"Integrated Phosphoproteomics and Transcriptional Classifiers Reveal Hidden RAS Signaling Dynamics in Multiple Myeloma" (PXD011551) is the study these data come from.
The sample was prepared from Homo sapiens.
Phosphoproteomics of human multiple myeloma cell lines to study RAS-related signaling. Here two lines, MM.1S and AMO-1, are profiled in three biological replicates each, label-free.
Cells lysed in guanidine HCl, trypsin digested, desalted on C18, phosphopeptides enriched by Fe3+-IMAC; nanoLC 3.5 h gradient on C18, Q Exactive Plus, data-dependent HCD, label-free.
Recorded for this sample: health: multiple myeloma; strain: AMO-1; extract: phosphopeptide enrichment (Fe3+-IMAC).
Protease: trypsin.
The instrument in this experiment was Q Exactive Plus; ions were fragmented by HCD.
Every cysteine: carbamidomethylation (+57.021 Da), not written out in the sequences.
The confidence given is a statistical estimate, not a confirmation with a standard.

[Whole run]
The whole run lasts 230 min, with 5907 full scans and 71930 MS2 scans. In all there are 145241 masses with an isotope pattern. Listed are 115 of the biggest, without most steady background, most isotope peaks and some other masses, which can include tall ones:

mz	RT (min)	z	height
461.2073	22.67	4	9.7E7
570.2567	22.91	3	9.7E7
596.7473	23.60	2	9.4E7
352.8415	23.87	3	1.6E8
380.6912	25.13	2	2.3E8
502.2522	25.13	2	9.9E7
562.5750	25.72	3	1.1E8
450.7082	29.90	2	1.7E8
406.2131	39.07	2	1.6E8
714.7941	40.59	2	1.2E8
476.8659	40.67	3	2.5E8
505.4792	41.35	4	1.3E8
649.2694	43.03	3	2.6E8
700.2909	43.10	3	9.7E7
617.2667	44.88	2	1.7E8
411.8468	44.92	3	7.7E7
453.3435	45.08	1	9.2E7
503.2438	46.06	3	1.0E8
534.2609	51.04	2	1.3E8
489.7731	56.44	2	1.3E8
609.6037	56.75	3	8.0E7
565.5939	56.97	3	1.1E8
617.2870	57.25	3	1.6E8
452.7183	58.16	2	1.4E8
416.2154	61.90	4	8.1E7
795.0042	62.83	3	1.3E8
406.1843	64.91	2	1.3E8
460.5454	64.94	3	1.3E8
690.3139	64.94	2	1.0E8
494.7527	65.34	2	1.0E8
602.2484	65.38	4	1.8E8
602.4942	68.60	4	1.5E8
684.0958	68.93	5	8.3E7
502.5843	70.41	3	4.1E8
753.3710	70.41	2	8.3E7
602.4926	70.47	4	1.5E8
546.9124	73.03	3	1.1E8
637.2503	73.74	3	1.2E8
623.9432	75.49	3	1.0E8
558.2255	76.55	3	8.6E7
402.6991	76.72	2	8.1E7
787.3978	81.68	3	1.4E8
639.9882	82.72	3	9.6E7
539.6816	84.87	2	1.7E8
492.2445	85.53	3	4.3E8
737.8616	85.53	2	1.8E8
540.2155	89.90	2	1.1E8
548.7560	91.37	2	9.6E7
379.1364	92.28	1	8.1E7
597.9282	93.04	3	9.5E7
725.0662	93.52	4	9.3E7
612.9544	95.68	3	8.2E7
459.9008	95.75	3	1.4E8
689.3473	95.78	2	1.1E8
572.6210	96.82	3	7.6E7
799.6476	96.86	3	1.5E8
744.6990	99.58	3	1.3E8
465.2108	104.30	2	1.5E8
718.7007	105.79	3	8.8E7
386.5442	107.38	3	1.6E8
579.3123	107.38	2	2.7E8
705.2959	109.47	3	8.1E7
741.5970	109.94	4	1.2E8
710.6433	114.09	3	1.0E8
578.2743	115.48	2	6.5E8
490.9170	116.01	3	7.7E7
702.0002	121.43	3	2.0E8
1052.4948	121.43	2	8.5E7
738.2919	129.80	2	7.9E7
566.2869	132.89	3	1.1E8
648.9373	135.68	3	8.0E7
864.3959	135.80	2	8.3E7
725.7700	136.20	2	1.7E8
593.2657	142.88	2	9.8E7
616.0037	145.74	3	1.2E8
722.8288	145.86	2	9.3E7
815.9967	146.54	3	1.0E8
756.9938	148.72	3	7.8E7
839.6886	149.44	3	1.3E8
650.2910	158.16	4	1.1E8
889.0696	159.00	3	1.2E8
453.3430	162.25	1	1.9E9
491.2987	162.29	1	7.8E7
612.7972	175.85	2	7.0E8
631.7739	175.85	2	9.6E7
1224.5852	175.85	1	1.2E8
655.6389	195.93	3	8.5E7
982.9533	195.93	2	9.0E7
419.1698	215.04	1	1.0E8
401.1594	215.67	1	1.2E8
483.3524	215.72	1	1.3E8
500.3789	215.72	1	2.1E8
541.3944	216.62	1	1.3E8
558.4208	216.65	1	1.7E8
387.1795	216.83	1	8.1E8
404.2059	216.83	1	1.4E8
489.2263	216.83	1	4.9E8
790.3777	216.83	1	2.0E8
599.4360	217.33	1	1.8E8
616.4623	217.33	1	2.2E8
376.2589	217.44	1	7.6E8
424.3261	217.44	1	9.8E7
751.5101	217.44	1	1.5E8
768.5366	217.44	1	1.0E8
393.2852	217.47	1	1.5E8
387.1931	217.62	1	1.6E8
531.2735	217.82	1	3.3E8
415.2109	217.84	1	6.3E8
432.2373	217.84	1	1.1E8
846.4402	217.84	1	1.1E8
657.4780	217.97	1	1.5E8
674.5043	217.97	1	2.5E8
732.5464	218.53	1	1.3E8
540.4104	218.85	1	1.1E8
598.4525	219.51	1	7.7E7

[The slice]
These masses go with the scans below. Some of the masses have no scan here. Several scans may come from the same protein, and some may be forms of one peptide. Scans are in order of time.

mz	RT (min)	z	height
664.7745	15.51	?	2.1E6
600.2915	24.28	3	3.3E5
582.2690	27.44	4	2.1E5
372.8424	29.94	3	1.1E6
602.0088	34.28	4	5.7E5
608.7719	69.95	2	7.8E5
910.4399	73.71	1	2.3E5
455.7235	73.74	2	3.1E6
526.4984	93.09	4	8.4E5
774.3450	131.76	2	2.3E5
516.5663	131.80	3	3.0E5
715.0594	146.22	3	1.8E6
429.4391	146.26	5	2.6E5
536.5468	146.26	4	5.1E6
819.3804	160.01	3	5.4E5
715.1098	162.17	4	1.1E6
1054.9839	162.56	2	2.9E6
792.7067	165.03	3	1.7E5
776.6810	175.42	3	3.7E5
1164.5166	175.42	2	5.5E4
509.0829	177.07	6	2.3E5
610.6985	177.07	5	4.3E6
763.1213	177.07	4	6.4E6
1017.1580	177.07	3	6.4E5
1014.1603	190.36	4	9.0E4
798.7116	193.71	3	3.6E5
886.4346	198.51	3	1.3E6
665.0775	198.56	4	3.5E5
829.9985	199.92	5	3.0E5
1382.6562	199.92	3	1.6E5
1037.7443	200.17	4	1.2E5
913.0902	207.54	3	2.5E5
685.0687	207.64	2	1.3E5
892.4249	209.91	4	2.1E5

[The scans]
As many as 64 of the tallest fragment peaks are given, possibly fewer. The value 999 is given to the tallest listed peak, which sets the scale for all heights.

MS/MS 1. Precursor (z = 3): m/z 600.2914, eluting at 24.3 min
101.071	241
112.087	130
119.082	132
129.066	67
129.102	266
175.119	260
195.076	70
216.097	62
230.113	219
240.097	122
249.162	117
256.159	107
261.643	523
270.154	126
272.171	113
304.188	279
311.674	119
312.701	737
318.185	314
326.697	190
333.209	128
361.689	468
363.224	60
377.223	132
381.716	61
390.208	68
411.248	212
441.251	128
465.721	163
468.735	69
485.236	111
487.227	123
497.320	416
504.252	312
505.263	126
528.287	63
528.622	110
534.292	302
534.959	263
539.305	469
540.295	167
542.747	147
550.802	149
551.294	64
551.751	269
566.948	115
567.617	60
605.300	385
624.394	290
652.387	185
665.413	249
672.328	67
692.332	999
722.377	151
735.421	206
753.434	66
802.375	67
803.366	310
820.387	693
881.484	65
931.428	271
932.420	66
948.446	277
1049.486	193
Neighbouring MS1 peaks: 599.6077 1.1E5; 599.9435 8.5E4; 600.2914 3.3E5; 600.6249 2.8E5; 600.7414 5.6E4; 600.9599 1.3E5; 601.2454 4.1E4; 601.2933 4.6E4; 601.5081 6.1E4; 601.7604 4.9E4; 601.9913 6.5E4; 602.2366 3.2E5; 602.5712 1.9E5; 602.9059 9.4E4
Peptide candidates: {"RKGS[Phospho]QITQQSTNQSR": "high, 99%"}
Peak labels: {"y1": 175.119, "y3": 390.208, "y4": 504.252, "y5": 605.300, "y6": 692.332, "y7": 820.387, "y8": 948.446, "y9": 1049.486, "y4-NH3": 487.227, "y7-H2O": 802.375, "y7-NH3": 803.366, "y8-NH3": 931.428, "y8-H2O^2": 465.721, "b4-H3PO4": 411.248, "b5-H3PO4": 539.305, "b5-H3PO4^2": 270.154, "b6-H3PO4": 652.387, "b6-H3PO4^2": 326.697, "b7-H3PO4": 753.434, "b7-H3PO4^2": 377.223, "b8-H3PO4": 881.484, "b8-H3PO4^2": 441.251, "QS internal": 216.097, "TQ internal": 230.113, "immonium Q": 101.071, "immonium R-NH3": 112.087}

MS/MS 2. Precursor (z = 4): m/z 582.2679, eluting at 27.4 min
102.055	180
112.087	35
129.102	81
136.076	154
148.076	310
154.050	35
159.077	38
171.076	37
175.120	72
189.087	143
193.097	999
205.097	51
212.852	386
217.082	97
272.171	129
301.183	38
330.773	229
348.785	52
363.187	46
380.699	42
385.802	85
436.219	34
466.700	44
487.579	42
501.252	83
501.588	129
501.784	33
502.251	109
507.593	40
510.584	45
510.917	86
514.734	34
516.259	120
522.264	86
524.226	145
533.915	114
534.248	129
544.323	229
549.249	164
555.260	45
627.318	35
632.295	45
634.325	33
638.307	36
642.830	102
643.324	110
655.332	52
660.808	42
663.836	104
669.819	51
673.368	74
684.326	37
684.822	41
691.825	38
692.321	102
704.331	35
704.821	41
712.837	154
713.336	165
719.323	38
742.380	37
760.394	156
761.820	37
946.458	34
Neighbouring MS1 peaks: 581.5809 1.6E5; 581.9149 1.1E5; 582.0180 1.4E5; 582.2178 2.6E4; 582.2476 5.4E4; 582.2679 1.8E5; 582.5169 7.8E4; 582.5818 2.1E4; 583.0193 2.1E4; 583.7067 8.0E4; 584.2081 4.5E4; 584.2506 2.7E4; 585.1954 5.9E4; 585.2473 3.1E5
Peptide candidates: {"SESHRKS[Phospho]LGSTEGESESRPGK via the M+1 peak": "medium, 80%", "SES[Phospho]HRKSLGSTEGESESRPGK via the M+1 peak": "very low, 15%"}
Peak labels (best match): {"y3": 301.183, "y5": 544.323, "y6": 673.368, "y7": 760.394, "y7^2": 380.699, "y9": 946.458, "y12^2": 632.295, "y13^2": 660.808, "b2": 217.082, "b6^2": 363.187, "y1-H2O": 129.102, "y7-H2O": 742.380, "y8-H2O^2": 436.219, "b13-H3PO4^2": 669.819, "a2": 189.087, "immonium E": 102.055, "immonium R-NH3": 112.087}

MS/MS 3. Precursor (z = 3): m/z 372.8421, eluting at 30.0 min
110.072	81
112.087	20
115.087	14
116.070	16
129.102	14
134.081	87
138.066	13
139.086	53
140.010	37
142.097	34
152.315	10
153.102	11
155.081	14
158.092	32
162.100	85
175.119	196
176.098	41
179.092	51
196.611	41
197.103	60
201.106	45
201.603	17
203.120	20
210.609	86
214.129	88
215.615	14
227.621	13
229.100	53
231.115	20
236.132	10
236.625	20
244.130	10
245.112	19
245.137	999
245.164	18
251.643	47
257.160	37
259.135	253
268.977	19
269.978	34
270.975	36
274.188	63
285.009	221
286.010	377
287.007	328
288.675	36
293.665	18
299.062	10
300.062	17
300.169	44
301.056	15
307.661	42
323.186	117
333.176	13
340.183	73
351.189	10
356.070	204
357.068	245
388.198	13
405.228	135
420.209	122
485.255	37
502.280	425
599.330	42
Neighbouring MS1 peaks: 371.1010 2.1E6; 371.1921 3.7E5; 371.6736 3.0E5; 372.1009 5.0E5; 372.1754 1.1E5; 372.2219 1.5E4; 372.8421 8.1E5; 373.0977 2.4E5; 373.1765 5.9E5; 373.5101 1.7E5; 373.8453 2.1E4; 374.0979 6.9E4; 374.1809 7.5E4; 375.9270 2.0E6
Peptide candidates: {"GRHS[Phospho]PPMVR": "high, 99%"}
Peak labels: {"y1": 175.119, "y2": 274.188, "y3": 405.228, "y3^2": 203.120, "y4": 502.280, "y4^2": 251.643, "y5": 599.330, "y5^2": 300.169, "b2": 214.129, "b3": 351.189, "b3^2": 176.098, "y1-NH3": 158.092, "y2-NH3": 257.160, "y3-NH3": 388.198, "y4-NH3": 485.255, "b2-NH3": 197.103, "b3-H2O": 333.176, "b4-H3PO4": 420.209, "b4-H3PO4^2": 210.609, "b5-H3PO4^2": 259.135, "b6-H3PO4^2": 307.661, "prec-H3PO4^3": 340.183, "immonium H": 110.072, "immonium R-NH3": 112.087}

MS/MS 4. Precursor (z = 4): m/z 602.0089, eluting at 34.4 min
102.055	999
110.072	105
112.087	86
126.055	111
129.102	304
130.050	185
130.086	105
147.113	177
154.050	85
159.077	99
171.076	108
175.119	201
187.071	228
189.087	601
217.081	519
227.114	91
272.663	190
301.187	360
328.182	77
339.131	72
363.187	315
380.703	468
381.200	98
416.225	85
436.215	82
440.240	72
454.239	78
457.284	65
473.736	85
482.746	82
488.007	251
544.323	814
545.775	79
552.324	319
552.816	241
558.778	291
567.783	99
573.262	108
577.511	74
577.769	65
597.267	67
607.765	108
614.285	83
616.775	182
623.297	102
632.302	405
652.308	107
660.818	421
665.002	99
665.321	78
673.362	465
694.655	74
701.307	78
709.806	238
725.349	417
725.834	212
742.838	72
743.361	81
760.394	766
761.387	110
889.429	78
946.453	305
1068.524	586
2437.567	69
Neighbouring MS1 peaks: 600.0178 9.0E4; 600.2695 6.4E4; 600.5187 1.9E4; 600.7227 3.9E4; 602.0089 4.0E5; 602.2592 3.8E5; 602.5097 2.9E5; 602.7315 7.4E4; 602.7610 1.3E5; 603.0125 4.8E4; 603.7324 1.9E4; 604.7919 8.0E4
Peptide candidates: {"SESHRKS[Phospho]LGS[Phospho]TEGESESRPGK": "low, 55%", "SESHRKS[Phospho]LGST[Phospho]EGESESRPGK": "very low, 35%"}
Peak labels (best match): {"y1": 147.113, "y3": 301.187, "y4": 457.284, "y5": 544.323, "y5^2": 272.663, "y6": 673.362, "y7": 760.394, "y7^2": 380.703, "y8": 889.429, "y9": 946.453, "y9^2": 473.736, "y18^3": 701.307, "b2": 217.081, "b5": 597.267, "b6^2": 363.187, "y1-H2O": 129.102, "y1-NH3": 130.086, "y6-H2O^2": 328.182, "y7-NH3": 743.361, "y8-H2O^2": 436.215, "y12-H3PO4^2": 623.297, "b8-H3PO4^2": 454.239, "b9-H3PO4^2": 482.746, "b11-H3PO4^2": 616.775, "b13-H3PO4^2": 709.806, "a2": 189.087, "prec-H3PO4^4": 577.511, "EG-CO internal": 159.077, "EG internal": 187.071, "SHR internal": 381.200, "immonium E": 102.055, "immonium H": 110.072, "immonium R-NH3": 112.087}

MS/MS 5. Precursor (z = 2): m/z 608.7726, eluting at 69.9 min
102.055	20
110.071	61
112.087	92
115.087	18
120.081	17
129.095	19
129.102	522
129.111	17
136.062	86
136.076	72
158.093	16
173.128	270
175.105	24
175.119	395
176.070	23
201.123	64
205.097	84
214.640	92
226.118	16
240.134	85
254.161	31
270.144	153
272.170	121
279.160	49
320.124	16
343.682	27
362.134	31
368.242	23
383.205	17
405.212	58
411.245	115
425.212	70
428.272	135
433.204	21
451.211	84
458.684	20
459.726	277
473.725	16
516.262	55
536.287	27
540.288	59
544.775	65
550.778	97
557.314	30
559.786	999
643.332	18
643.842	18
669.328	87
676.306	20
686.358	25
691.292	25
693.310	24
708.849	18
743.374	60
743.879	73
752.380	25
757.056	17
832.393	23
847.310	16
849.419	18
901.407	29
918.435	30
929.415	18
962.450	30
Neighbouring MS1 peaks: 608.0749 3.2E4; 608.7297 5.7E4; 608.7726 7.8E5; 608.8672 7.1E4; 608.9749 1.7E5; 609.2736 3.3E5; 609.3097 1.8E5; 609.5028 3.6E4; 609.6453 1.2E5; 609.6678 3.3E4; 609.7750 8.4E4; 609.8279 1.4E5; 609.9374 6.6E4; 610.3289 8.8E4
Peptide candidates: {"SLS[Phospho]YEEPRR": "high, 99%"}
Peak labels: {"y1": 175.119, "y3": 428.272, "y4": 557.314, "y4^2": 279.160, "y5": 686.358, "y5^2": 343.682, "y6": 849.419, "y6^2": 425.212, "b2": 201.123, "y1-NH3": 158.093, "y3-NH3": 411.245, "y4-NH3": 540.288, "y5-NH3": 669.328, "y6-NH3": 832.393, "y7-H3PO4": 918.435, "y7-H3PO4^2": 459.726, "y8-H3PO4^2": 516.262, "b3-H3PO4": 270.144, "b4-H3PO4": 433.204, "b6-H3PO4": 691.292, "a2": 173.128, "prec-H3PO4^2": 559.786, "PR internal": 254.161, "EPR internal": 383.205, "immonium E": 102.055, "immonium R-NH3": 112.087, "immonium Y": 136.076}

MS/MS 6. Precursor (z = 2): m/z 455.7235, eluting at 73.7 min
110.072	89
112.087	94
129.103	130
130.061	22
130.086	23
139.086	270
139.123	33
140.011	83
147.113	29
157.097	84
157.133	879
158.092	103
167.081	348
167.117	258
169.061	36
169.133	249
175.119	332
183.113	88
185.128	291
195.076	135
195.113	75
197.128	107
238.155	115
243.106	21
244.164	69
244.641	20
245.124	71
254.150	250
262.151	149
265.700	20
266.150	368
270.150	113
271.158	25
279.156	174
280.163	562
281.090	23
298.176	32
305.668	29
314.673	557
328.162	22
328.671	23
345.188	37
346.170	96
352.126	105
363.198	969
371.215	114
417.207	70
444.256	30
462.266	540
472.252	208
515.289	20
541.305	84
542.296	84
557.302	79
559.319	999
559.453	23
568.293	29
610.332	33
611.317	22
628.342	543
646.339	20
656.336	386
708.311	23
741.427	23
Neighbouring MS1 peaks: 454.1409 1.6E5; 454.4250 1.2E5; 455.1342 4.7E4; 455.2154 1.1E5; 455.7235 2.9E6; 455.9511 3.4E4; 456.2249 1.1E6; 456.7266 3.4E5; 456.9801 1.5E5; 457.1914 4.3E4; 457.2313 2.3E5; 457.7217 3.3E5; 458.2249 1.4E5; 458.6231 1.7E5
Peptide candidates: {"ALS[Phospho]PVTSR": "high, 99%"}
Peak labels: {"y1": 175.119, "y2": 262.151, "y3": 363.198, "y4": 462.266, "y5": 559.319, "y5^2": 280.163, "b2": 185.128, "b3": 352.126, "y1-NH3": 158.092, "y2-NH3": 245.124, "y3-H2O": 345.188, "y3-NH3": 346.170, "y4-H2O": 444.256, "y5-H2O": 541.305, "y5-NH3": 542.296, "y5-H2O^2": 271.158, "y6-H3PO4": 628.342, "y6-H2O": 708.311, "y6-H3PO4^2": 314.673, "y7-H3PO4": 741.427, "y7-H3PO4^2": 371.215, "b2-H2O": 167.117, "b3-H3PO4": 254.150, "a2": 157.133, "PV-CO internal": 169.133, "PV internal": 197.128, "LS[Phospho] internal": 281.090, "PVT internal": 298.176, "immonium R-NH3": 112.087}

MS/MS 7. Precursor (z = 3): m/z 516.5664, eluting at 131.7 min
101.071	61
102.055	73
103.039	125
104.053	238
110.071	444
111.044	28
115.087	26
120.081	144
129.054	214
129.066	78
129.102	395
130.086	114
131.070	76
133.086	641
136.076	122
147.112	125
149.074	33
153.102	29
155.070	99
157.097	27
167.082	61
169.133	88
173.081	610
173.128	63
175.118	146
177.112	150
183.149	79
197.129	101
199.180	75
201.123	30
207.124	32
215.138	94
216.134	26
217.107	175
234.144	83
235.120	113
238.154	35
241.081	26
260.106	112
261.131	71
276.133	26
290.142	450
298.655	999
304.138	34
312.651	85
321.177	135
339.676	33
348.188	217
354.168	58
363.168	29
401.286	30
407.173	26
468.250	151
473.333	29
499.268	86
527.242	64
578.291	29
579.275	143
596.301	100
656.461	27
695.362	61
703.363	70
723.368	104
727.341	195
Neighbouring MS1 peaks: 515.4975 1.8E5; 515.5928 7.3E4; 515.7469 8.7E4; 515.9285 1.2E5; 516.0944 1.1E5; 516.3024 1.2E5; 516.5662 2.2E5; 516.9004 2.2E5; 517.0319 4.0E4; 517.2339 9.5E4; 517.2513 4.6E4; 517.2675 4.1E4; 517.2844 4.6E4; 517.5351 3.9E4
Peptide candidates: {"KDDVS[Phospho]PVMQFSSK": "high, 99%"}
Peak labels: {"y1": 147.112, "y2": 234.144, "y3": 321.177, "y4": 468.250, "y5": 596.301, "y5^2": 298.655, "y6": 727.341, "y1-H2O": 129.102, "y1-NH3": 130.086, "y5-H2O": 578.291, "y5-NH3": 579.275, "y5-NH3^2": 290.142, "b5-H3PO4": 527.242, "b6-H3PO4^2": 312.651, "b7-H3PO4": 723.368, "a2": 216.134, "QFS internal": 363.168, "MQF internal": 407.173, "immonium Q": 101.071, "immonium M": 104.053, "immonium F": 120.081}

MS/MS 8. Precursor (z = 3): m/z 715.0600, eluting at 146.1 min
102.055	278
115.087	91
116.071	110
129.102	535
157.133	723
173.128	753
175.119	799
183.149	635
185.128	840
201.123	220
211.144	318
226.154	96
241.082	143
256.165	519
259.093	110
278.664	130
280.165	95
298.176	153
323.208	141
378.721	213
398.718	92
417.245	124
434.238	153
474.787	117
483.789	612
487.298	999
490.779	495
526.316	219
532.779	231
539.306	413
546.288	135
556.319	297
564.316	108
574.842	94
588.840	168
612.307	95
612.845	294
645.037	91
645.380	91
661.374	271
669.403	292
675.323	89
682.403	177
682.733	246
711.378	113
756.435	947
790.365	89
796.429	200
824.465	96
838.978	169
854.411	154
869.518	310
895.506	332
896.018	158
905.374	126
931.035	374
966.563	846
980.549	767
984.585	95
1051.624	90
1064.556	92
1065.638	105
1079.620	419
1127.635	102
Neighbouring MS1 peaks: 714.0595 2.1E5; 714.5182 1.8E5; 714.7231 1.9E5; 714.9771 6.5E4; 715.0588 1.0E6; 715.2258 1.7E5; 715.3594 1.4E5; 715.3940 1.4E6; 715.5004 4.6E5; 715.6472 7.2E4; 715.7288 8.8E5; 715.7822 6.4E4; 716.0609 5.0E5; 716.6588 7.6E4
Peptide candidates: {"LAALKRPDDVPLSLS[Phospho]PSKR": "high, 99%"}
Peak labels: {"y1": 175.119, "y4": 487.298, "y7": 854.411, "y9": 1064.556, "y9^2": 532.779, "b2": 185.128, "b3": 256.165, "b9": 980.549, "b9^2": 490.779, "b10": 1079.620, "b11^2": 588.840, "b12^2": 645.380, "y5-H3PO4": 556.319, "y5-H3PO4^2": 278.664, "y6-H3PO4": 669.403, "y7-H3PO4": 756.435, "y7-H3PO4^2": 378.721, "y8-H3PO4": 869.518, "y9-H3PO4": 966.563, "y9-H3PO4^2": 483.789, "y10-H3PO4": 1065.638, "y15-H3PO4^2": 838.978, "y17-H3PO4^2": 931.035, "a2": 157.133, "a10": 1051.624, "prec-H3PO4^3": 682.403, "LS-CO internal": 173.128, "PL-CO internal": 183.149, "LS internal": 201.123, "PL internal": 211.144, "PLS-H2O internal": 280.165, "PLS internal": 298.176, "prec-H3PO4^3 M+1": 682.733}

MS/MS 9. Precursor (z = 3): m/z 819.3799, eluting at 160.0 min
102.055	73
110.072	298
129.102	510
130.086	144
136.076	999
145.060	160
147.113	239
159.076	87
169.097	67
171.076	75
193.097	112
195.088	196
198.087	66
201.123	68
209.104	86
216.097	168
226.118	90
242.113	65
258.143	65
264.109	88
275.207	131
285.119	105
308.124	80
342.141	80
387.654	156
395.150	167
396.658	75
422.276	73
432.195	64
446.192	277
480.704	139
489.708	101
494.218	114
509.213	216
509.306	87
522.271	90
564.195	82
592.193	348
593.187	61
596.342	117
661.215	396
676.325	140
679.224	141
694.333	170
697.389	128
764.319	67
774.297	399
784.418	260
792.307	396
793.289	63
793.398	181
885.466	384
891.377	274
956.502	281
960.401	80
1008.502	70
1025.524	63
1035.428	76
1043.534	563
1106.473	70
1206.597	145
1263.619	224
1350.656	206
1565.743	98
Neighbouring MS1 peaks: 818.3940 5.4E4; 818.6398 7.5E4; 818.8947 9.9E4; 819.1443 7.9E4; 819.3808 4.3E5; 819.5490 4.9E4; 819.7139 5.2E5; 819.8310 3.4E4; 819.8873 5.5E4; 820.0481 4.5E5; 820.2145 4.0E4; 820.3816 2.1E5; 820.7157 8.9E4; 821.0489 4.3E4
Peptide candidates: {"HGS[Phospho]MVSLVSGASGYSATSTSSFKK": "high, 99%"}
Peak labels: {"y1": 147.113, "y2": 275.207, "y3": 422.276, "y4": 509.306, "y5": 596.342, "y6": 697.389, "y7": 784.418, "y8": 885.466, "y9": 956.502, "y10": 1043.534, "y10^2": 522.271, "y11": 1206.597, "y12": 1263.619, "y13": 1350.656, "y16": 1565.743, "b2": 195.088, "b5": 592.193, "b6": 679.224, "b7": 792.307, "b7^2": 396.658, "b8": 891.377, "b8^2": 446.192, "b9^2": 489.708, "b10": 1035.428, "b11": 1106.473, "y1-H2O": 129.102, "y1-NH3": 130.086, "y10-H2O": 1025.524, "b3-H3PO4": 264.109, "b4-H3PO4": 395.150, "b5-H3PO4": 494.218, "b6-H2O": 661.215, "b7-H3PO4": 694.333, "b7-H2O": 774.297, "b7-H2O^2": 387.654, "b8-H3PO4": 793.398, "b9-H2O": 960.401, "b9-H2O^2": 480.704, "b10-H2O^2": 509.213, "a5": 564.195, "a7": 764.319, "SG internal": 145.060, "AS internal": 159.076, "SGA-H2O internal": 198.087, "SL internal": 201.123, "SGA internal": 216.097, "SGY internal": 308.124, "immonium H": 110.072, "immonium Y": 136.076}

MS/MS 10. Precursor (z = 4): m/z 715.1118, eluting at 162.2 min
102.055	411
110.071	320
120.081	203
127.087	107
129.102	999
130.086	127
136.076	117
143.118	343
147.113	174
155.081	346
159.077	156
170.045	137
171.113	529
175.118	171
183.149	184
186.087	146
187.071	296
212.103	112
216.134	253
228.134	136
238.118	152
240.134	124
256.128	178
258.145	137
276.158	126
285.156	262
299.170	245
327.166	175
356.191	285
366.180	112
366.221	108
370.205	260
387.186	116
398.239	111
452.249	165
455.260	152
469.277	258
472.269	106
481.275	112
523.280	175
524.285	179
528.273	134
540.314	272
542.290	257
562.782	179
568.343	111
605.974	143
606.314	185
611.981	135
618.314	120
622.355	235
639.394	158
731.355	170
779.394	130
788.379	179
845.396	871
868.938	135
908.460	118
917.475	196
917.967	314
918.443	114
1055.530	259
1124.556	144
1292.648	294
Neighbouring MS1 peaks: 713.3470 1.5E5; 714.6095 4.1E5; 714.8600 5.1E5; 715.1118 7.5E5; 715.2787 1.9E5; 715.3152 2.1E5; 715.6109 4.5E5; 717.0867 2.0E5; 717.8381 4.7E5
Peptide candidates: {"VAVNALAVGEPGTASKPAS[Phospho]PIGGPTQEEK via the M+2 peak": "high, 98%"}
Peak labels: {"y1": 147.113, "y2": 276.158, "y6": 731.355, "y6^2": 366.180, "y7": 788.379, "y8": 845.396, "y10": 1055.530, "y10^2": 528.273, "b2": 171.113, "b5": 455.260, "b6": 568.343, "y1-H2O": 129.102, "y1-NH3": 130.086, "y2-H2O": 258.145, "y3-H2O": 387.186, "y11-H3PO4": 1124.556, "y11-H3PO4^2": 562.782, "y13-H3PO4": 1292.648, "y18-H3PO4^2": 868.938, "y19-H3PO4^2": 917.475, "b7-NH3": 622.355, "a2": 143.118, "GGP internal": 212.103, "AVG internal": 228.134, "PGT-H2O internal": 238.118, "PGT internal": 256.128, "AVN internal": 285.156, "NAL internal": 299.170, "PTQ internal": 327.166, "AVNA internal": 356.191, "NALA internal": 370.205, "VNAL internal": 398.239, "PGTASK internal": 542.290, "immonium E": 102.055}

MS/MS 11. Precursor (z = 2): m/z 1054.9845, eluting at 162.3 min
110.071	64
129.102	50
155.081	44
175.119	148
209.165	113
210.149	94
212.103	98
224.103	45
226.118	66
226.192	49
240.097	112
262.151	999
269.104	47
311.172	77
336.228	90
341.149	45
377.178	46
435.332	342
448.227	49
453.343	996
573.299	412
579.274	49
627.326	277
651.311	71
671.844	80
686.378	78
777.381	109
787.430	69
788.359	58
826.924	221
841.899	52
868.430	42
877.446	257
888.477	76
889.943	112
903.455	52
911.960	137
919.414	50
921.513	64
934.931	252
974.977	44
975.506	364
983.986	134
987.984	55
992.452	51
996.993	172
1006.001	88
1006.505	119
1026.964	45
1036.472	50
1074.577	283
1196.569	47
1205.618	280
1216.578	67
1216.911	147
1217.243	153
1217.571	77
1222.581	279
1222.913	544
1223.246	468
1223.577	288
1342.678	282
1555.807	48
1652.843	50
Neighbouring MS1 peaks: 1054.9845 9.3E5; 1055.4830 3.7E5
Peptide candidates: {"STS[Phospho]TPNVHMVSTTLPVDSR": "low, 60%", "S[Phospho]TSTPNVHMVSTTLPVDSR": "very low, 25%", "STST[Phospho]PNVHMVSTTLPVDSR": "very low, 10%"}
Peak labels (best match): {"y1": 175.119, "y2": 262.151, "y3": 377.178, "y5": 573.299, "y6": 686.378, "y7": 787.430, "y8": 888.477, "y9": 975.506, "y10": 1074.577, "y11": 1205.618, "y12": 1342.678, "y12^2": 671.844, "y15": 1652.843, "y15^2": 826.924, "y16^2": 877.446, "y17-H3PO4^2": 911.960, "prec-H3PO4^2": 1006.001, "PNV internal": 311.172, "PNVH internal": 448.227, "PNVHM internal": 579.274, "immonium H": 110.071, "prec-H3PO4^2 M+1": 1006.505}

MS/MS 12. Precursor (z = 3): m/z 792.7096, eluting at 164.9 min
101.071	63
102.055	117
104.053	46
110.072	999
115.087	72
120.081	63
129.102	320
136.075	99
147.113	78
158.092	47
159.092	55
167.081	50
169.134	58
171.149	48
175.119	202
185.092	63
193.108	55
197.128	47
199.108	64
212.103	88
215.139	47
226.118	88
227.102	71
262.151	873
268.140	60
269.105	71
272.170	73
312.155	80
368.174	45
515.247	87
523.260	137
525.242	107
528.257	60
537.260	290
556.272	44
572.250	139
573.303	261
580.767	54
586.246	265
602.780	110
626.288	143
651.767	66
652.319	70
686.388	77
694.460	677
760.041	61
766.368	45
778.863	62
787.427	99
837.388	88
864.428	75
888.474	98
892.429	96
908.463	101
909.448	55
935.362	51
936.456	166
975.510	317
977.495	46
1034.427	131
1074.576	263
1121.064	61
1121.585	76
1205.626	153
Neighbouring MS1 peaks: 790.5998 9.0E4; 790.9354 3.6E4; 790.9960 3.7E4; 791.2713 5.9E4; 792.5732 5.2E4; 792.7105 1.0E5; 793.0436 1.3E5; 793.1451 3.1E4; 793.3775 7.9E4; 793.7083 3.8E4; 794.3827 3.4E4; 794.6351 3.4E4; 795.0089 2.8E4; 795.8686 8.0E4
Peptide candidates: {"[Gln->pyro-Glu]-QRSTST[Phospho]PNVHMVSTTLPVDSR": "very low, 35%", "[Gln->pyro-Glu]-QRSTS[Phospho]TPNVHMVSTTLPVDSR": "very low, 35%", "[Gln->pyro-Glu]-QRS[Phospho]TSTPNVHMVSTTLPVDSR": "very low, 15%", "[Gln->pyro-Glu]-QRST[Phospho]STPNVHMVSTTLPVDSR": "very low, 10%"}
Peak labels (best match): {"y1": 175.119, "y2": 262.151, "y5": 573.303, "y6": 686.388, "y7": 787.427, "y8": 888.474, "y9": 975.510, "y10": 1074.576, "y11": 1205.626, "b2": 268.140, "b8": 935.362, "b9": 1034.427, "b10^2": 586.246, "b11^2": 651.767, "y1-NH3": 158.092, "y5-NH3": 556.272, "b5-H2O": 525.242, "b6-H3PO4": 626.288, "b8-H3PO4": 837.388, "b9-H3PO4": 936.456, "b10-H3PO4^2": 537.260, "b11-H3PO4^2": 602.780, "b12-H3PO4^2": 652.319, "prec-H3PO4^3": 760.041, "PV-CO internal": 169.134, "PV internal": 197.128, "PN internal": 212.103, "TL internal": 215.139, "HM internal": 269.105, "PVD internal": 312.155, "VHM internal": 368.174, "immonium Q": 101.071, "immonium M": 104.053, "immonium H": 110.072}

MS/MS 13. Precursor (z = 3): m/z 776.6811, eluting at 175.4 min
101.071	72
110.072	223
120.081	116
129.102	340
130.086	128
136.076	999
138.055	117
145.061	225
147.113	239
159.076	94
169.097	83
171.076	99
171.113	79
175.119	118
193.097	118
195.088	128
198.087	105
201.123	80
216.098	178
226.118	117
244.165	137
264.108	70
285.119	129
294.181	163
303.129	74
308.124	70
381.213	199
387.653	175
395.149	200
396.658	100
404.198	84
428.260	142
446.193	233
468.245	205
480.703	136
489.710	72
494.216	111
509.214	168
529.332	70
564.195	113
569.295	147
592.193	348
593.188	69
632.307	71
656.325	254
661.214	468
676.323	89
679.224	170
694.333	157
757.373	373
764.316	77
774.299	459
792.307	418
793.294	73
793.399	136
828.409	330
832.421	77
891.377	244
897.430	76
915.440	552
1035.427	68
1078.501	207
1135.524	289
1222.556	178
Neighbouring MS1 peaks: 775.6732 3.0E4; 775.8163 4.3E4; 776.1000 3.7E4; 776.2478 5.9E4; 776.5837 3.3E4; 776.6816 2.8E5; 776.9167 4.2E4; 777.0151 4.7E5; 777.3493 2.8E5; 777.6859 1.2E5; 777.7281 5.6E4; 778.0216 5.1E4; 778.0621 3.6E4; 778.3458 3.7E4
Against scan 9, the neutral mass is about 128.10 Da lighter. Shared peaks include scan 9's b6, b7, b7^2, b8, b8^2, b9^2, b10 and y1. Moved by the same mass: that scan's y3 to 294.181 (y2 here), y4 to 381.213 (y3 here), y5 to 468.245 (y4 here), y6 to 569.295 (y5 here), y7 to 656.325 (y6 here).
Peptide candidates: {"HGS[Phospho]MVSLVSGASGYSATSTSSFK": "high, 99%"}
Peak labels: {"y1": 147.113, "y2": 294.181, "y3": 381.213, "y4": 468.245, "y5": 569.295, "y6": 656.325, "y7": 757.373, "y8": 828.409, "y9": 915.440, "y10": 1078.501, "y11": 1135.524, "y12": 1222.556, "b2": 195.088, "b5": 592.193, "b6": 679.224, "b7": 792.307, "b7^2": 396.658, "b8": 891.377, "b8^2": 446.193, "b9^2": 489.710, "b10": 1035.427, "y1-H2O": 129.102, "y1-NH3": 130.086, "y9-H2O": 897.430, "b3-H3PO4": 264.108, "b4-H3PO4": 395.149, "b5-H3PO4": 494.216, "b6-H2O": 661.214, "b7-H3PO4": 694.333, "b7-H2O": 774.299, "b7-H2O^2": 387.653, "b8-H3PO4": 793.399, "b9-H2O^2": 480.703, "b10-H2O^2": 509.214, "a5": 564.195, "a7": 764.316, "SG internal": 145.061, "AS internal": 159.076, "SGA-H2O internal": 198.087, "SL internal": 201.123, "SGA internal": 216.098, "SGAS internal": 303.129, "SGY internal": 308.124, "immonium H": 110.072, "immonium F": 120.081, "immonium Y": 136.076}

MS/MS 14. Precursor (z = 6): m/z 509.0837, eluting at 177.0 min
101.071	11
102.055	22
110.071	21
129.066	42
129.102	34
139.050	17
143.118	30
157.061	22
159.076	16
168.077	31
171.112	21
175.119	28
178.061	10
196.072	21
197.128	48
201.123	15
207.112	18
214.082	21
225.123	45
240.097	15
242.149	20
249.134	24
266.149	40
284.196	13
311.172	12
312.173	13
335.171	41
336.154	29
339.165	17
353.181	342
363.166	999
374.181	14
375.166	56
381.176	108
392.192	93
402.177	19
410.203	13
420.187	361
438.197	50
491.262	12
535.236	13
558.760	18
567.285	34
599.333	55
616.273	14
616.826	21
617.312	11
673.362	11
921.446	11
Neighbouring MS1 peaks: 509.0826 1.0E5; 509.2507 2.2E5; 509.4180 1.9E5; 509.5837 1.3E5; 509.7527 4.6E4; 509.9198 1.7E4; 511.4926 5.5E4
Peptide candidates: {"LGIAVIHGEAQDAESDLVDGRHS[Phospho]PPMVR": "fairly high, 90%"}
Peak labels: {"y1": 175.119, "y5": 599.333, "y9^2": 558.760, "y10^2": 616.273, "b2": 171.112, "b3": 284.196, "y10-H3PO4^2": 567.285, "y12-H3PO4^2": 673.362, "a2": 143.118, "immonium Q": 101.071, "immonium E": 102.055, "immonium H": 110.071}

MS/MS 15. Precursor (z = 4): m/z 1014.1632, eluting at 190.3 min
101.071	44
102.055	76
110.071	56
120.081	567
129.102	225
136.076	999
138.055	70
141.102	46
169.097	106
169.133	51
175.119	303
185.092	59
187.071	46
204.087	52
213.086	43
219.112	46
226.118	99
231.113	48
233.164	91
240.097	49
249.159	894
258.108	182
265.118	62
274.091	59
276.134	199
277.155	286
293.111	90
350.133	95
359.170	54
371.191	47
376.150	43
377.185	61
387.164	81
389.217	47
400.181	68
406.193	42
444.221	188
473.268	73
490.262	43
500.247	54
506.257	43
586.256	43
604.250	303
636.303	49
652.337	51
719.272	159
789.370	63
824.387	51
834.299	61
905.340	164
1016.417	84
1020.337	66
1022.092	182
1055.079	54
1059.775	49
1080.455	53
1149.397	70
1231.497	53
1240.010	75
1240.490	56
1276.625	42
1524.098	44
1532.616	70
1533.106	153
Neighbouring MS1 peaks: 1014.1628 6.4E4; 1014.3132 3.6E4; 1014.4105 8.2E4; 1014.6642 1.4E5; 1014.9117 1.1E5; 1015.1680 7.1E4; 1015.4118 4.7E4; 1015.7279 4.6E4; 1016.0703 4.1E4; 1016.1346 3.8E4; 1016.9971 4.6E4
Peptide candidates: {"LYEGAFLPS[Phospho]S[Phospho]QWPRPKPDGEDTSGEEDADDCPGDR": "very low, 25%", "LYEGAFLPS[Phospho]SQWPRPKPDGEDTS[Phospho]GEEDADDCPGDR": "very low, 15%", "LYEGAFLPSS[Phospho]QWPRPKPDGEDTS[Phospho]GEEDADDCPGDR": "very low, 15%", "LYEGAFLPS[Phospho]SQWPRPKPDGEDT[Phospho]SGEEDADDCPGDR": "very low, 10%"}
Peak labels (best match): {"y1": 175.119, "y4": 444.221, "y5": 604.250, "y6": 719.272, "y7": 834.299, "y8": 905.340, "y10": 1149.397, "y27^3": 1055.079, "b2": 277.155, "b3": 406.193, "y27-H3PO4^2": 1533.106, "a2": 249.159, "PD-CO internal": 185.092, "EG internal": 187.071, "PD internal": 213.086, "AF internal": 219.112, "EGA-H2O internal": 240.097, "EGA internal": 258.108, "YE-CO internal": 265.118, "GAF internal": 276.134, "YE internal": 293.111, "YEG internal": 350.133, "GAFL internal": 389.217, "immonium Q": 101.071, "immonium E": 102.055, "immonium F": 120.081, "immonium Y": 136.076}

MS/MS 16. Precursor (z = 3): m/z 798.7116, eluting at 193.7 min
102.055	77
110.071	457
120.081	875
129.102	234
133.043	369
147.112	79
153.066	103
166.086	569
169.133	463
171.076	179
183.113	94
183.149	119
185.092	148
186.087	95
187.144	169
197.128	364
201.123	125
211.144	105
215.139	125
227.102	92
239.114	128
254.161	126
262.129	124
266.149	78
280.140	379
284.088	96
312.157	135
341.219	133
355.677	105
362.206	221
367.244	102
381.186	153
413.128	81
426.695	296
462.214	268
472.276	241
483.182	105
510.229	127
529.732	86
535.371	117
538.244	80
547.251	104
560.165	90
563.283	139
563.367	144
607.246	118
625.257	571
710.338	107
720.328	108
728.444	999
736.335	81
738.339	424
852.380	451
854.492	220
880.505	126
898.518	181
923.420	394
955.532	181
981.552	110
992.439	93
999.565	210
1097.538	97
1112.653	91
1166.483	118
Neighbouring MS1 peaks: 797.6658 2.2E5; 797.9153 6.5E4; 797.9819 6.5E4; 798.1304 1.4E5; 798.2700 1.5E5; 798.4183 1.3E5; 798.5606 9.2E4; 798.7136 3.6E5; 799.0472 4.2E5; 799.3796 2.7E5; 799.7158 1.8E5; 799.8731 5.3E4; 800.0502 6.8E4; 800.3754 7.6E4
Peptide candidates: {"AAHTEDINACTLTTS[Phospho]PRLPVF": "fairly high, 85%", "AAHTEDINACTLTT[Phospho]SPRLPVF": "very low, 10%"}
Peak labels (best match): {"y1": 166.086, "y3": 362.206, "y6": 728.444, "y9": 1097.538, "b3": 280.140, "b4": 381.186, "b5": 510.229, "b6": 625.257, "b7": 738.339, "b8": 852.380, "b8^2": 426.695, "b9": 923.420, "b9^2": 462.214, "y8-H3PO4": 898.518, "y9-H3PO4": 999.565, "y10-H3PO4": 1112.653, "b3-H2O": 262.129, "b6-H2O": 607.246, "b7-H2O": 720.328, "b11-H2O": 1166.483, "PV-CO internal": 169.133, "LP-CO internal": 183.149, "NA internal": 186.087, "TL-CO internal": 187.144, "PV internal": 197.128, "LP internal": 211.144, "TL internal": 215.139, "HT internal": 239.114, "PR internal": 254.161, "PRL internal": 367.244, "HTED internal": 483.182, "PRLPV internal": 563.367, "immonium E": 102.055, "immonium H": 110.071, "immonium F": 120.081, "immonium C(cam)": 133.043}

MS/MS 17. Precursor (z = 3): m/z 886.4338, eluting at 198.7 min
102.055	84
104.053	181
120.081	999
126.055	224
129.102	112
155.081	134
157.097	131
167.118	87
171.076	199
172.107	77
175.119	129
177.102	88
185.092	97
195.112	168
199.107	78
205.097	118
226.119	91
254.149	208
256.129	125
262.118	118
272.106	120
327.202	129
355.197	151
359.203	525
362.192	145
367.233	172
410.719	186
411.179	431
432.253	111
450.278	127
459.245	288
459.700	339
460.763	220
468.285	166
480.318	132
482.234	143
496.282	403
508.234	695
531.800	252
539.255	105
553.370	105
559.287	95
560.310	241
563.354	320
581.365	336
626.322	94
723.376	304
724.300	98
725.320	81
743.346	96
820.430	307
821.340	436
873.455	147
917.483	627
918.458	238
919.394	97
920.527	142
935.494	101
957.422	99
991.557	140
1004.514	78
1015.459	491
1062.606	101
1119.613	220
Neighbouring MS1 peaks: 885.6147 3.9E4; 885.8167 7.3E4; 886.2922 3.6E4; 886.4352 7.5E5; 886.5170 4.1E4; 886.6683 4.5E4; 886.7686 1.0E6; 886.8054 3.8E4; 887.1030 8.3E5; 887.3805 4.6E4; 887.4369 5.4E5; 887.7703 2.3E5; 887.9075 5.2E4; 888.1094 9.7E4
Peptide candidates: {"TPGVLLPGAGGAAGFGMTSPPPPTS[Phospho]PSR": "fairly high, 90%", "TPGVLLPGAGGAAGFGMTSPPPPT[Phospho]SPSR": "very low, 5%"}
Peak labels (best match): {"y1": 175.119, "y3": 359.203, "y6": 724.300, "y7^2": 411.179, "y9": 1015.459, "y9^2": 508.234, "b2": 199.107, "b3": 256.129, "b4": 355.197, "b5": 468.285, "b6": 581.365, "b11": 920.527, "b12": 991.557, "b14": 1119.613, "y6-H3PO4": 626.322, "y7-H3PO4": 723.376, "y7-H3PO4^2": 362.192, "y8-H3PO4": 820.430, "y8-H3PO4^2": 410.719, "y9-H3PO4": 917.483, "y9-H3PO4^2": 459.245, "y10-H3PO4": 1004.514, "b6-H2O": 563.354, "a4": 327.202, "a6": 553.370, "GV-CO internal": 129.102, "PG internal": 155.081, "GV internal": 157.097, "PP-CO internal": 167.118, "GF-CO internal": 177.102, "SP internal": 185.092, "PP internal": 195.112, "GF internal": 205.097, "PGA internal": 226.119, "PGV internal": 254.149, "GFG internal": 262.118, "PGVL internal": 367.233, "PGVLL internal": 480.318, "immonium M": 104.053, "immonium F": 120.081}

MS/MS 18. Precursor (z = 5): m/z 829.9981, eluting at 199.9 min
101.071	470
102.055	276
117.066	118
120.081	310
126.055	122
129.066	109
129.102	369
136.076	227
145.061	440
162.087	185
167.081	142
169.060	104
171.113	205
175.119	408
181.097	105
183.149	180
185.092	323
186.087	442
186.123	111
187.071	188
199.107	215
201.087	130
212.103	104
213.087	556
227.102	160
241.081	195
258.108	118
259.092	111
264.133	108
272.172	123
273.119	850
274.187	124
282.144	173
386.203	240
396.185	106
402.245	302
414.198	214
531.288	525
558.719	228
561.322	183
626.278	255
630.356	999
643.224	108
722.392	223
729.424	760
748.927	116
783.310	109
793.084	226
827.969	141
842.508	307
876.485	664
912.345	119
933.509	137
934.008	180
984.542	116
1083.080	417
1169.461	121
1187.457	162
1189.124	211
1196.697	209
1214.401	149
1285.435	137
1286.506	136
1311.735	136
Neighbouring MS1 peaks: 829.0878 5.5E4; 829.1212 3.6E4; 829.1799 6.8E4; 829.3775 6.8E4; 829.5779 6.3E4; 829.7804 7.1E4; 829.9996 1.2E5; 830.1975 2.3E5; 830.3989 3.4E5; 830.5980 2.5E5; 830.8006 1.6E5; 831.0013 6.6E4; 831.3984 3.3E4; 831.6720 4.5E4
Peptide candidates: {"EEGSLS[Phospho]DTEADAVSGQLPDPTTNPSAGKDGPSLLVVEQVR": "low, 40%", "EEGS[Phospho]LSDTEADAVSGQLPDPTTNPSAGKDGPSLLVVEQVR": "very low, 30%", "EEGSLSDT[Phospho]EADAVSGQLPDPTTNPSAGKDGPSLLVVEQVR": "very low, 15%"}
Peak labels (best match): {"y1": 175.119, "y2": 274.187, "y3": 402.245, "y4": 531.288, "y5": 630.356, "y6": 729.424, "y7": 842.508, "y11": 1196.697, "y12": 1311.735, "y14^2": 748.927, "y16^2": 827.969, "y17^2": 876.485, "y18^2": 933.509, "y21^2": 1083.080, "y21^3": 722.392, "y23^2": 1189.124, "y23^3": 793.084, "b2": 259.092, "b11": 1214.401, "b12": 1285.435, "b2-H2O": 241.081, "b12-H3PO4": 1187.457, "a1": 102.055, "GS-CO internal": 117.066, "AG internal": 129.066, "GS internal": 145.061, "PS-H2O internal": 167.081, "EG-H2O internal": 169.060, "AV internal": 171.113, "PT-H2O internal": 181.097, "PS internal": 185.092, "GQ internal": 186.087, "GK internal": 186.123, "EG internal": 187.071, "PT internal": 199.107, "EA internal": 201.087, "NP internal": 212.103, "PD internal": 213.087, "EQ internal": 258.108, "SGQ internal": 273.119, "SGQL internal": 386.203, "PTTN internal": 414.198, "PDPTTN internal": 626.278, "immonium Q": 101.071, "y18^2 M+1": 934.008}

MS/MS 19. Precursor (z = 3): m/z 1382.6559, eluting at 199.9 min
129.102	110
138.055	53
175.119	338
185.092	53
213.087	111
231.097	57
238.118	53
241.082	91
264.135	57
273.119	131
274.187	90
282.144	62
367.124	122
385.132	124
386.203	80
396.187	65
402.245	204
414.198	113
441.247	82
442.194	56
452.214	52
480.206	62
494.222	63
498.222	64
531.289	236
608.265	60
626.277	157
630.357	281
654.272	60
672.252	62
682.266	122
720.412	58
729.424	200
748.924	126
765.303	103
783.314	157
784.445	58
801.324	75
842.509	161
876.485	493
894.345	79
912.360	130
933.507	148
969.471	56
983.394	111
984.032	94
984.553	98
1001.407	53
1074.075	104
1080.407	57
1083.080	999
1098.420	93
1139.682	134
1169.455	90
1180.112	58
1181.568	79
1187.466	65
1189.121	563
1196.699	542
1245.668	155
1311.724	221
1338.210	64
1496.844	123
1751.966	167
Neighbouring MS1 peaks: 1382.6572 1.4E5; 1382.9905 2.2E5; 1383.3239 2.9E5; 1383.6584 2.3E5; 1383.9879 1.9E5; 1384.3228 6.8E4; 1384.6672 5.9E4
Peptide candidates: {"EEGS[Phospho]LSDTEADAVSGQLPDPTTNPSAGKDGPSLLVVEQVR": "very low, 30%", "EEGSLSDTEADAVS[Phospho]GQLPDPTTNPSAGKDGPSLLVVEQVR": "very low, 30%", "EEGSLS[Phospho]DTEADAVSGQLPDPTTNPSAGKDGPSLLVVEQVR": "very low, 20%", "EEGSLSDT[Phospho]EADAVSGQLPDPTTNPSAGKDGPSLLVVEQVR": "very low, 15%"}
Peak labels (best match): {"y1": 175.119, "y2": 274.187, "y3": 402.245, "y4": 531.289, "y5": 630.357, "y6": 729.424, "y7": 842.509, "y10": 1139.682, "y11": 1196.699, "y12": 1311.724, "y13^2": 720.412, "y14": 1496.844, "y14^2": 748.924, "y15^2": 784.445, "y17": 1751.966, "y17^2": 876.485, "y18^2": 933.507, "y19^2": 984.032, "y21^2": 1083.080, "y23^2": 1189.121, "y24^2": 1245.668, "y26^2": 1338.210, "y21-H2O^2": 1074.075, "y23-H2O^2": 1180.112, "b2-H2O": 241.082, "b4-H3PO4": 385.132, "b5-H3PO4": 498.222, "b8-H3PO4": 801.324, "b10-H3PO4": 1001.407, "b12-H3PO4": 1187.466, "a2": 231.097, "PS internal": 185.092, "PD internal": 213.087, "SGQ internal": 273.119, "SGQL internal": 386.203, "PTTN internal": 414.198, "PSAGK internal": 441.247, "PDPTTN internal": 626.277}

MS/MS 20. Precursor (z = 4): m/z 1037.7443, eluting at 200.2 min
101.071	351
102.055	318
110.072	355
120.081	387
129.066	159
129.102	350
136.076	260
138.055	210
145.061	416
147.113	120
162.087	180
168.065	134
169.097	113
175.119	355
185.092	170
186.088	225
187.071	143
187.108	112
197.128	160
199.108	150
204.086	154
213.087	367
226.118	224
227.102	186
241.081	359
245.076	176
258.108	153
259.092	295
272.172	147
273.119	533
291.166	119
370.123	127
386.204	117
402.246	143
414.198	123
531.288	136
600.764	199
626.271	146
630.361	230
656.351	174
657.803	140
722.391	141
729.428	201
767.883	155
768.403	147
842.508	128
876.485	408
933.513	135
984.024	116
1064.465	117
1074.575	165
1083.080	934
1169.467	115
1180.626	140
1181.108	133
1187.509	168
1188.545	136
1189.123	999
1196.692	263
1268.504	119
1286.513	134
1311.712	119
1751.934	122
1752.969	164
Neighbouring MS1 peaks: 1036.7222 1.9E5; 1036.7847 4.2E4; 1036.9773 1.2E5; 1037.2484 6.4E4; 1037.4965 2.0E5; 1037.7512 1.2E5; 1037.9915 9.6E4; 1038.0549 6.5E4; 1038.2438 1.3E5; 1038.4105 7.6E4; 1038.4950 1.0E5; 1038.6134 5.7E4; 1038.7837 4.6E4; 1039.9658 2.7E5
Peptide candidates: {"EEGSLS[Phospho]DTEADAVSGQLPDPTTNPSAGKDGPSLLVVEQVR via the M+2 peak": "low, 40%", "EEGS[Phospho]LSDTEADAVSGQLPDPTTNPSAGKDGPSLLVVEQVR via the M+2 peak": "very low, 20%", "EEGSLSDTEADAVS[Phospho]GQLPDPTTNPSAGKDGPSLLVVEQVR via the M+2 peak": "very low, 15%", "EEGSLSDT[Phospho]EADAVSGQLPDPTTNPSAGKDGPSLLVVEQVR via the M+2 peak": "very low, 10%"}
Peak labels (best match): {"y1": 175.119, "y3": 402.246, "y4": 531.288, "y5": 630.361, "y6": 729.428, "y7": 842.508, "y11": 1196.692, "y12": 1311.712, "y17": 1751.934, "y17^2": 876.485, "y18^2": 933.513, "y19^2": 984.024, "y19^3": 656.351, "y21^2": 1083.080, "y21^3": 722.391, "y23^2": 1189.123, "b2": 259.092, "y21-NH3^2": 1074.575, "y23-NH3^2": 1180.626, "b2-H2O": 241.081, "b13-H3PO4": 1286.513, "a1": 102.055, "AG internal": 129.066, "GS internal": 145.061, "VS-H2O internal": 169.097, "PS internal": 185.092, "GQ internal": 186.088, "EG internal": 187.071, "VS internal": 187.108, "PT internal": 199.108, "PD internal": 213.087, "EQ internal": 258.108, "SGQ internal": 273.119, "SGQL internal": 386.204, "PTTN internal": 414.198, "immonium Q": 101.071}

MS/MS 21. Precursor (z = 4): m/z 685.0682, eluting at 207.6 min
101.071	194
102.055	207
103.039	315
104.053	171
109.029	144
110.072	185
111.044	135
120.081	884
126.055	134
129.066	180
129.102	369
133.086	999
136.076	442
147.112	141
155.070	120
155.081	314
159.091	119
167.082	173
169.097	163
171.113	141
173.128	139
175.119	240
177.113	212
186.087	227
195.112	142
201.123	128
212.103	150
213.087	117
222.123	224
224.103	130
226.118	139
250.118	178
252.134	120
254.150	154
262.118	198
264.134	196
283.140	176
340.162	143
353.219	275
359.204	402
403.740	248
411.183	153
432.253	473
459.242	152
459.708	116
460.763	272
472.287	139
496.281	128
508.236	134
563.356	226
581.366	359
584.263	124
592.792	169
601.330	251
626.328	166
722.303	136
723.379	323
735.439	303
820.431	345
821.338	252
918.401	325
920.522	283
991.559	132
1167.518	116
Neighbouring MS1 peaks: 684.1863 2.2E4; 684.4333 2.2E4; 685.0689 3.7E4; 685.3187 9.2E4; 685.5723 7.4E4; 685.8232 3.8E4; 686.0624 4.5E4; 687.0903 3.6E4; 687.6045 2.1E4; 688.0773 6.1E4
Against scan 17, this peptide measures about 79.96 Da heavier. Recurring here: scan 17's b6, b11, b12, y1, y3, y7^2 and y9^2.
Peptide candidates: {"TPGVLLPGAGGAAGFGMTS[Phospho]PPPPTS[Phospho]PSR": "low, 60%", "TPGVLLPGAGGAAGFGMT[Phospho]SPPPPTS[Phospho]PSR": "very low, 20%", "TPGVLLPGAGGAAGFGMTS[Phospho]PPPPT[Phospho]SPSR": "very low, 10%"}
Peak labels (best match): {"y1": 175.119, "y3": 359.204, "y7^2": 411.183, "y8": 918.401, "y8^2": 459.708, "y9^2": 508.236, "b6": 581.366, "b8": 735.439, "b11": 920.522, "b12": 991.559, "y6-H3PO4": 626.328, "y7-H3PO4": 723.379, "y8-H3PO4": 820.431, "y9-H3PO4^2": 459.242, "b6-H2O": 563.356, "a2": 171.113, "GAG internal": 186.087, "PGA internal": 226.118, "PGV internal": 254.150, "GFG internal": 262.118, "PGAG internal": 283.140, "PGAGG internal": 340.162, "immonium M": 104.053, "immonium F": 120.081}

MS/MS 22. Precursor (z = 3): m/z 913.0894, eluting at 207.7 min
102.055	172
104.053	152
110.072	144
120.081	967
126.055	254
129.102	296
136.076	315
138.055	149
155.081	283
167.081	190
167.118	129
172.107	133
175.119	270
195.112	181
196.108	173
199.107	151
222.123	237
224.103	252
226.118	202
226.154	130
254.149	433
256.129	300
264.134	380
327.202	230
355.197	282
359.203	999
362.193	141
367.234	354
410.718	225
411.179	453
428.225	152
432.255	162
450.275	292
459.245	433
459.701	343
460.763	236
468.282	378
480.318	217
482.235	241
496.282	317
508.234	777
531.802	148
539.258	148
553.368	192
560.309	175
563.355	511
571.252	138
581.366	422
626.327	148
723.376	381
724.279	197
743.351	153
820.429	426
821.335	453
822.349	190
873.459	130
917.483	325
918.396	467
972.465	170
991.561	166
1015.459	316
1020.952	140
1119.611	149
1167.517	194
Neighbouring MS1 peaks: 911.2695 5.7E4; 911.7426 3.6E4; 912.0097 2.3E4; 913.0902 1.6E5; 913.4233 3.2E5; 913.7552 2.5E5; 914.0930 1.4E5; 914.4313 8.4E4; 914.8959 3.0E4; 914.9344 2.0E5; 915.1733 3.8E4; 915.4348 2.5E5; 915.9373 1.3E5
Relative to scan 17, this peptide measures about 79.97 Da heavier. Shared peaks include scan 17's b6, b12, b14, y1, y3, y7^2, y9 and y9^2.
Peptide candidates: {"TPGVLLPGAGGAAGFGMTS[Phospho]PPPPTS[Phospho]PSR": "medium, 65%", "TPGVLLPGAGGAAGFGMT[Phospho]SPPPPTS[Phospho]PSR": "very low, 30%"}
Peak labels (best match): {"y1": 175.119, "y3": 359.203, "y7^2": 411.179, "y8": 918.396, "y8^2": 459.701, "y9": 1015.459, "y9^2": 508.234, "b2": 199.107, "b3": 256.129, "b4": 355.197, "b5": 468.282, "b6": 581.366, "b12": 991.561, "b14": 1119.611, "y4-H3PO4": 428.225, "y6-H3PO4": 626.327, "y7-H3PO4": 723.376, "y7-H3PO4^2": 362.193, "y8-H3PO4": 820.429, "y8-H3PO4^2": 410.718, "y9-H3PO4": 917.483, "y9-H3PO4^2": 459.245, "b5-H2O": 450.275, "b6-H2O": 563.355, "a4": 327.202, "a6": 553.368, "PG internal": 155.081, "PP-CO internal": 167.118, "PP internal": 195.112, "PGA internal": 226.118, "PGV internal": 254.149, "PGVL internal": 367.234, "PGVLL internal": 480.318, "immonium M": 104.053, "immonium F": 120.081}

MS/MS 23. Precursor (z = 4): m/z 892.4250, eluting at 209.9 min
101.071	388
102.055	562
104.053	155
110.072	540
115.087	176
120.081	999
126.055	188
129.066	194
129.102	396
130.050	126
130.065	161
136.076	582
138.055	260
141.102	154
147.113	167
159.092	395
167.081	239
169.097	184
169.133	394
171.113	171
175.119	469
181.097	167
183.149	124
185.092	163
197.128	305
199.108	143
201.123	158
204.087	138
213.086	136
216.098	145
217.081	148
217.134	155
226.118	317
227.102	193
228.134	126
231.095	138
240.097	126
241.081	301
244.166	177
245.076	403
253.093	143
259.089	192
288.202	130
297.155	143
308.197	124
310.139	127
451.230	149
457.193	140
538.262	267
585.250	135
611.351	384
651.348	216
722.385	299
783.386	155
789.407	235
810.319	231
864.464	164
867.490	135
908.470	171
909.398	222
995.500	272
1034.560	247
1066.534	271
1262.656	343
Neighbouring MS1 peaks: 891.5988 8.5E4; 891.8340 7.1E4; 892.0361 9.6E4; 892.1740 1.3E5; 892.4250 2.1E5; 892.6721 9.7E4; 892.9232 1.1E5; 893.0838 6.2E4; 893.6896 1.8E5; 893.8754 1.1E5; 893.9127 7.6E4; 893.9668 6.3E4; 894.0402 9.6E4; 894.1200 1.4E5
Peptide candidates: {"GSSLS[Phospho]IHSLPSGPSSPFPTEEQPVASWALSFER via the M+2 peak": "very low, 25%", "GSSLSIHS[Phospho]LPSGPSSPFPTEEQPVASWALSFER via the M+2 peak": "very low, 20%", "GSS[Phospho]LSIHSLPSGPSSPFPTEEQPVASWALSFER via the M+2 peak": "very low, 20%", "GS[Phospho]SLSIHSLPSGPSSPFPTEEQPVASWALSFER via the M+2 peak": "very low, 15%"}
Peak labels (best match): {"y1": 175.119, "y3": 451.230, "y3^2": 226.118, "y4": 538.262, "y5": 651.348, "y6": 722.385, "y7": 908.470, "y8": 995.500, "y9": 1066.534, "y11": 1262.656, "b9-H3PO4": 864.464, "PTEE internal": 457.193, "PTEEQ internal": 585.250, "immonium Q": 101.071, "immonium E": 102.055, "immonium H": 110.072, "immonium F": 120.081, "immonium W": 159.092}

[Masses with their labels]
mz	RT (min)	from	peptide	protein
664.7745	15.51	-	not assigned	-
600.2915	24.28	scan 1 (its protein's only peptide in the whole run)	RKGS[Phospho]QITQQSTNQSR	CDK9 (rests on one peptide)
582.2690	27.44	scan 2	SESHRKS[Phospho]LGSTEGESESRPGK via the M+1 peak (site uncertain)	RGS14
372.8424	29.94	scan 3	GRHS[Phospho]PPMVR	PRPSAP2
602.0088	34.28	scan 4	SESHRKS[Phospho]LGS[Phospho]TEGESESRPGK (site uncertain)	RGS14
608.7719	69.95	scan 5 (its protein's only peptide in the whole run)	SLS[Phospho]YEEPRR	DCP1B (rests on one peptide)
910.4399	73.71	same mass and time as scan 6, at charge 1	ALS[Phospho]PVTSR	EP400
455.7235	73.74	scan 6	ALS[Phospho]PVTSR	EP400
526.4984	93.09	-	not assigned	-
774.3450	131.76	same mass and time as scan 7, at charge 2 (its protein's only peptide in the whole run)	KDDVS[Phospho]PVMQFSSK	SCYL3 (rests on one peptide)
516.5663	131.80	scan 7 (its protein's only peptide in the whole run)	KDDVS[Phospho]PVMQFSSK	SCYL3 (rests on one peptide)
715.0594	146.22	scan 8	LAALKRPDDVPLSLS[Phospho]PSKR	LRWD1
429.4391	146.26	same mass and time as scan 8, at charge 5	LAALKRPDDVPLSLS[Phospho]PSKR	LRWD1
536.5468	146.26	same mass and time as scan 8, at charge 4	LAALKRPDDVPLSLS[Phospho]PSKR	LRWD1
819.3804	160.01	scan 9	HGS[Phospho]MVSLVSGASGYSATSTSSFKK	CERT1
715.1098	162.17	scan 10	VAVNALAVGEPGTASKPAS[Phospho]PIGGPTQEEK via the M+2 peak	EP400
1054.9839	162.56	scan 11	STS[Phospho]TPNVHMVSTTLPVDSR (site uncertain)	RAF1
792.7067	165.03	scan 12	[Gln->pyro-Glu]-QRSTST[Phospho]PNVHMVSTTLPVDSR (site uncertain)	RAF1
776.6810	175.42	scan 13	HGS[Phospho]MVSLVSGASGYSATSTSSFK	CERT1
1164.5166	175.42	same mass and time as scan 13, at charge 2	HGS[Phospho]MVSLVSGASGYSATSTSSFK	CERT1
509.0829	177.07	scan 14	LGIAVIHGEAQDAESDLVDGRHS[Phospho]PPMVR	PRPSAP2
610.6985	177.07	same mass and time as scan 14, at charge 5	LGIAVIHGEAQDAESDLVDGRHS[Phospho]PPMVR	PRPSAP2
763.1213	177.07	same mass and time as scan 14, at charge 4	LGIAVIHGEAQDAESDLVDGRHS[Phospho]PPMVR	PRPSAP2
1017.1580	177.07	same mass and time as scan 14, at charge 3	LGIAVIHGEAQDAESDLVDGRHS[Phospho]PPMVR	PRPSAP2
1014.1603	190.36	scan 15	LYEGAFLPS[Phospho]S[Phospho]QWPRPKPDGEDTSGEEDADDCPGDR (only a guess)	EP400, if the peptide is right
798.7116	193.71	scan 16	AAHTEDINACTLTTS[Phospho]PRLPVF (site uncertain)	RAF1
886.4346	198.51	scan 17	TPGVLLPGAGGAAGFGMTSPPPPTS[Phospho]PSR (site uncertain)	EP400 (or a close relative)
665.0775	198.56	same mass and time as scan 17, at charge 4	TPGVLLPGAGGAAGFGMTSPPPPTS[Phospho]PSR (site uncertain)	EP400 (or a close relative)
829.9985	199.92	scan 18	EEGSLS[Phospho]DTEADAVSGQLPDPTTNPSAGKDGPSLLVVEQVR (site uncertain)	LRRC47
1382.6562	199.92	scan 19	EEGS[Phospho]LSDTEADAVSGQLPDPTTNPSAGKDGPSLLVVEQVR (site uncertain)	LRRC47
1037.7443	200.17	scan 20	EEGSLS[Phospho]DTEADAVSGQLPDPTTNPSAGKDGPSLLVVEQVR via the M+2 peak (site uncertain)	LRRC47
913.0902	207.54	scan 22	TPGVLLPGAGGAAGFGMTS[Phospho]PPPPTS[Phospho]PSR (site uncertain)	EP400 (or a close relative)
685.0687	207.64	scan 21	TPGVLLPGAGGAAGFGMTS[Phospho]PPPPTS[Phospho]PSR (site uncertain)	EP400 (or a close relative)
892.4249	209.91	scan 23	GSSLS[Phospho]IHSLPSGPSSPFPTEEQPVASWALSFER via the M+2 peak (site uncertain)	RGS14

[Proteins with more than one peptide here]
- Scans 2, 4 and 23: 2 peptides of Regulator of G-protein signaling 14 (RGS14, O43566). These scans cover residues 38-70 and 282-302 of its 566 residues.
- Scans 3 and 14: 2 peptides of Phosphoribosyl pyrophosphate synthase-associated protein 2 (PRPSAP2, O60256). These scans cover residues 205-232 of its 369 residues.
- Scans 6, 10, 17, 21 and 22: 3 peptides of E1A-binding protein p400 (EP400, Q96L91). These scans cover residues 297-324, 734-741 and 1714-1742 of its 3159 residues. 1 of the peptides could also come from a close relative. Scan 15 may belong here too.
- Scans 9 and 13: 2 peptides of Ceramide transfer protein (CERT1, Q9Y5P4). These scans cover residues 130-153 of its 624 residues.
- Scans 11, 12 and 16: 3 peptides of RAF proto-oncogene serine/threonine-protein kinase (RAF1, P04049). These scans cover residues 255-275 and 628-648 of its 648 residues.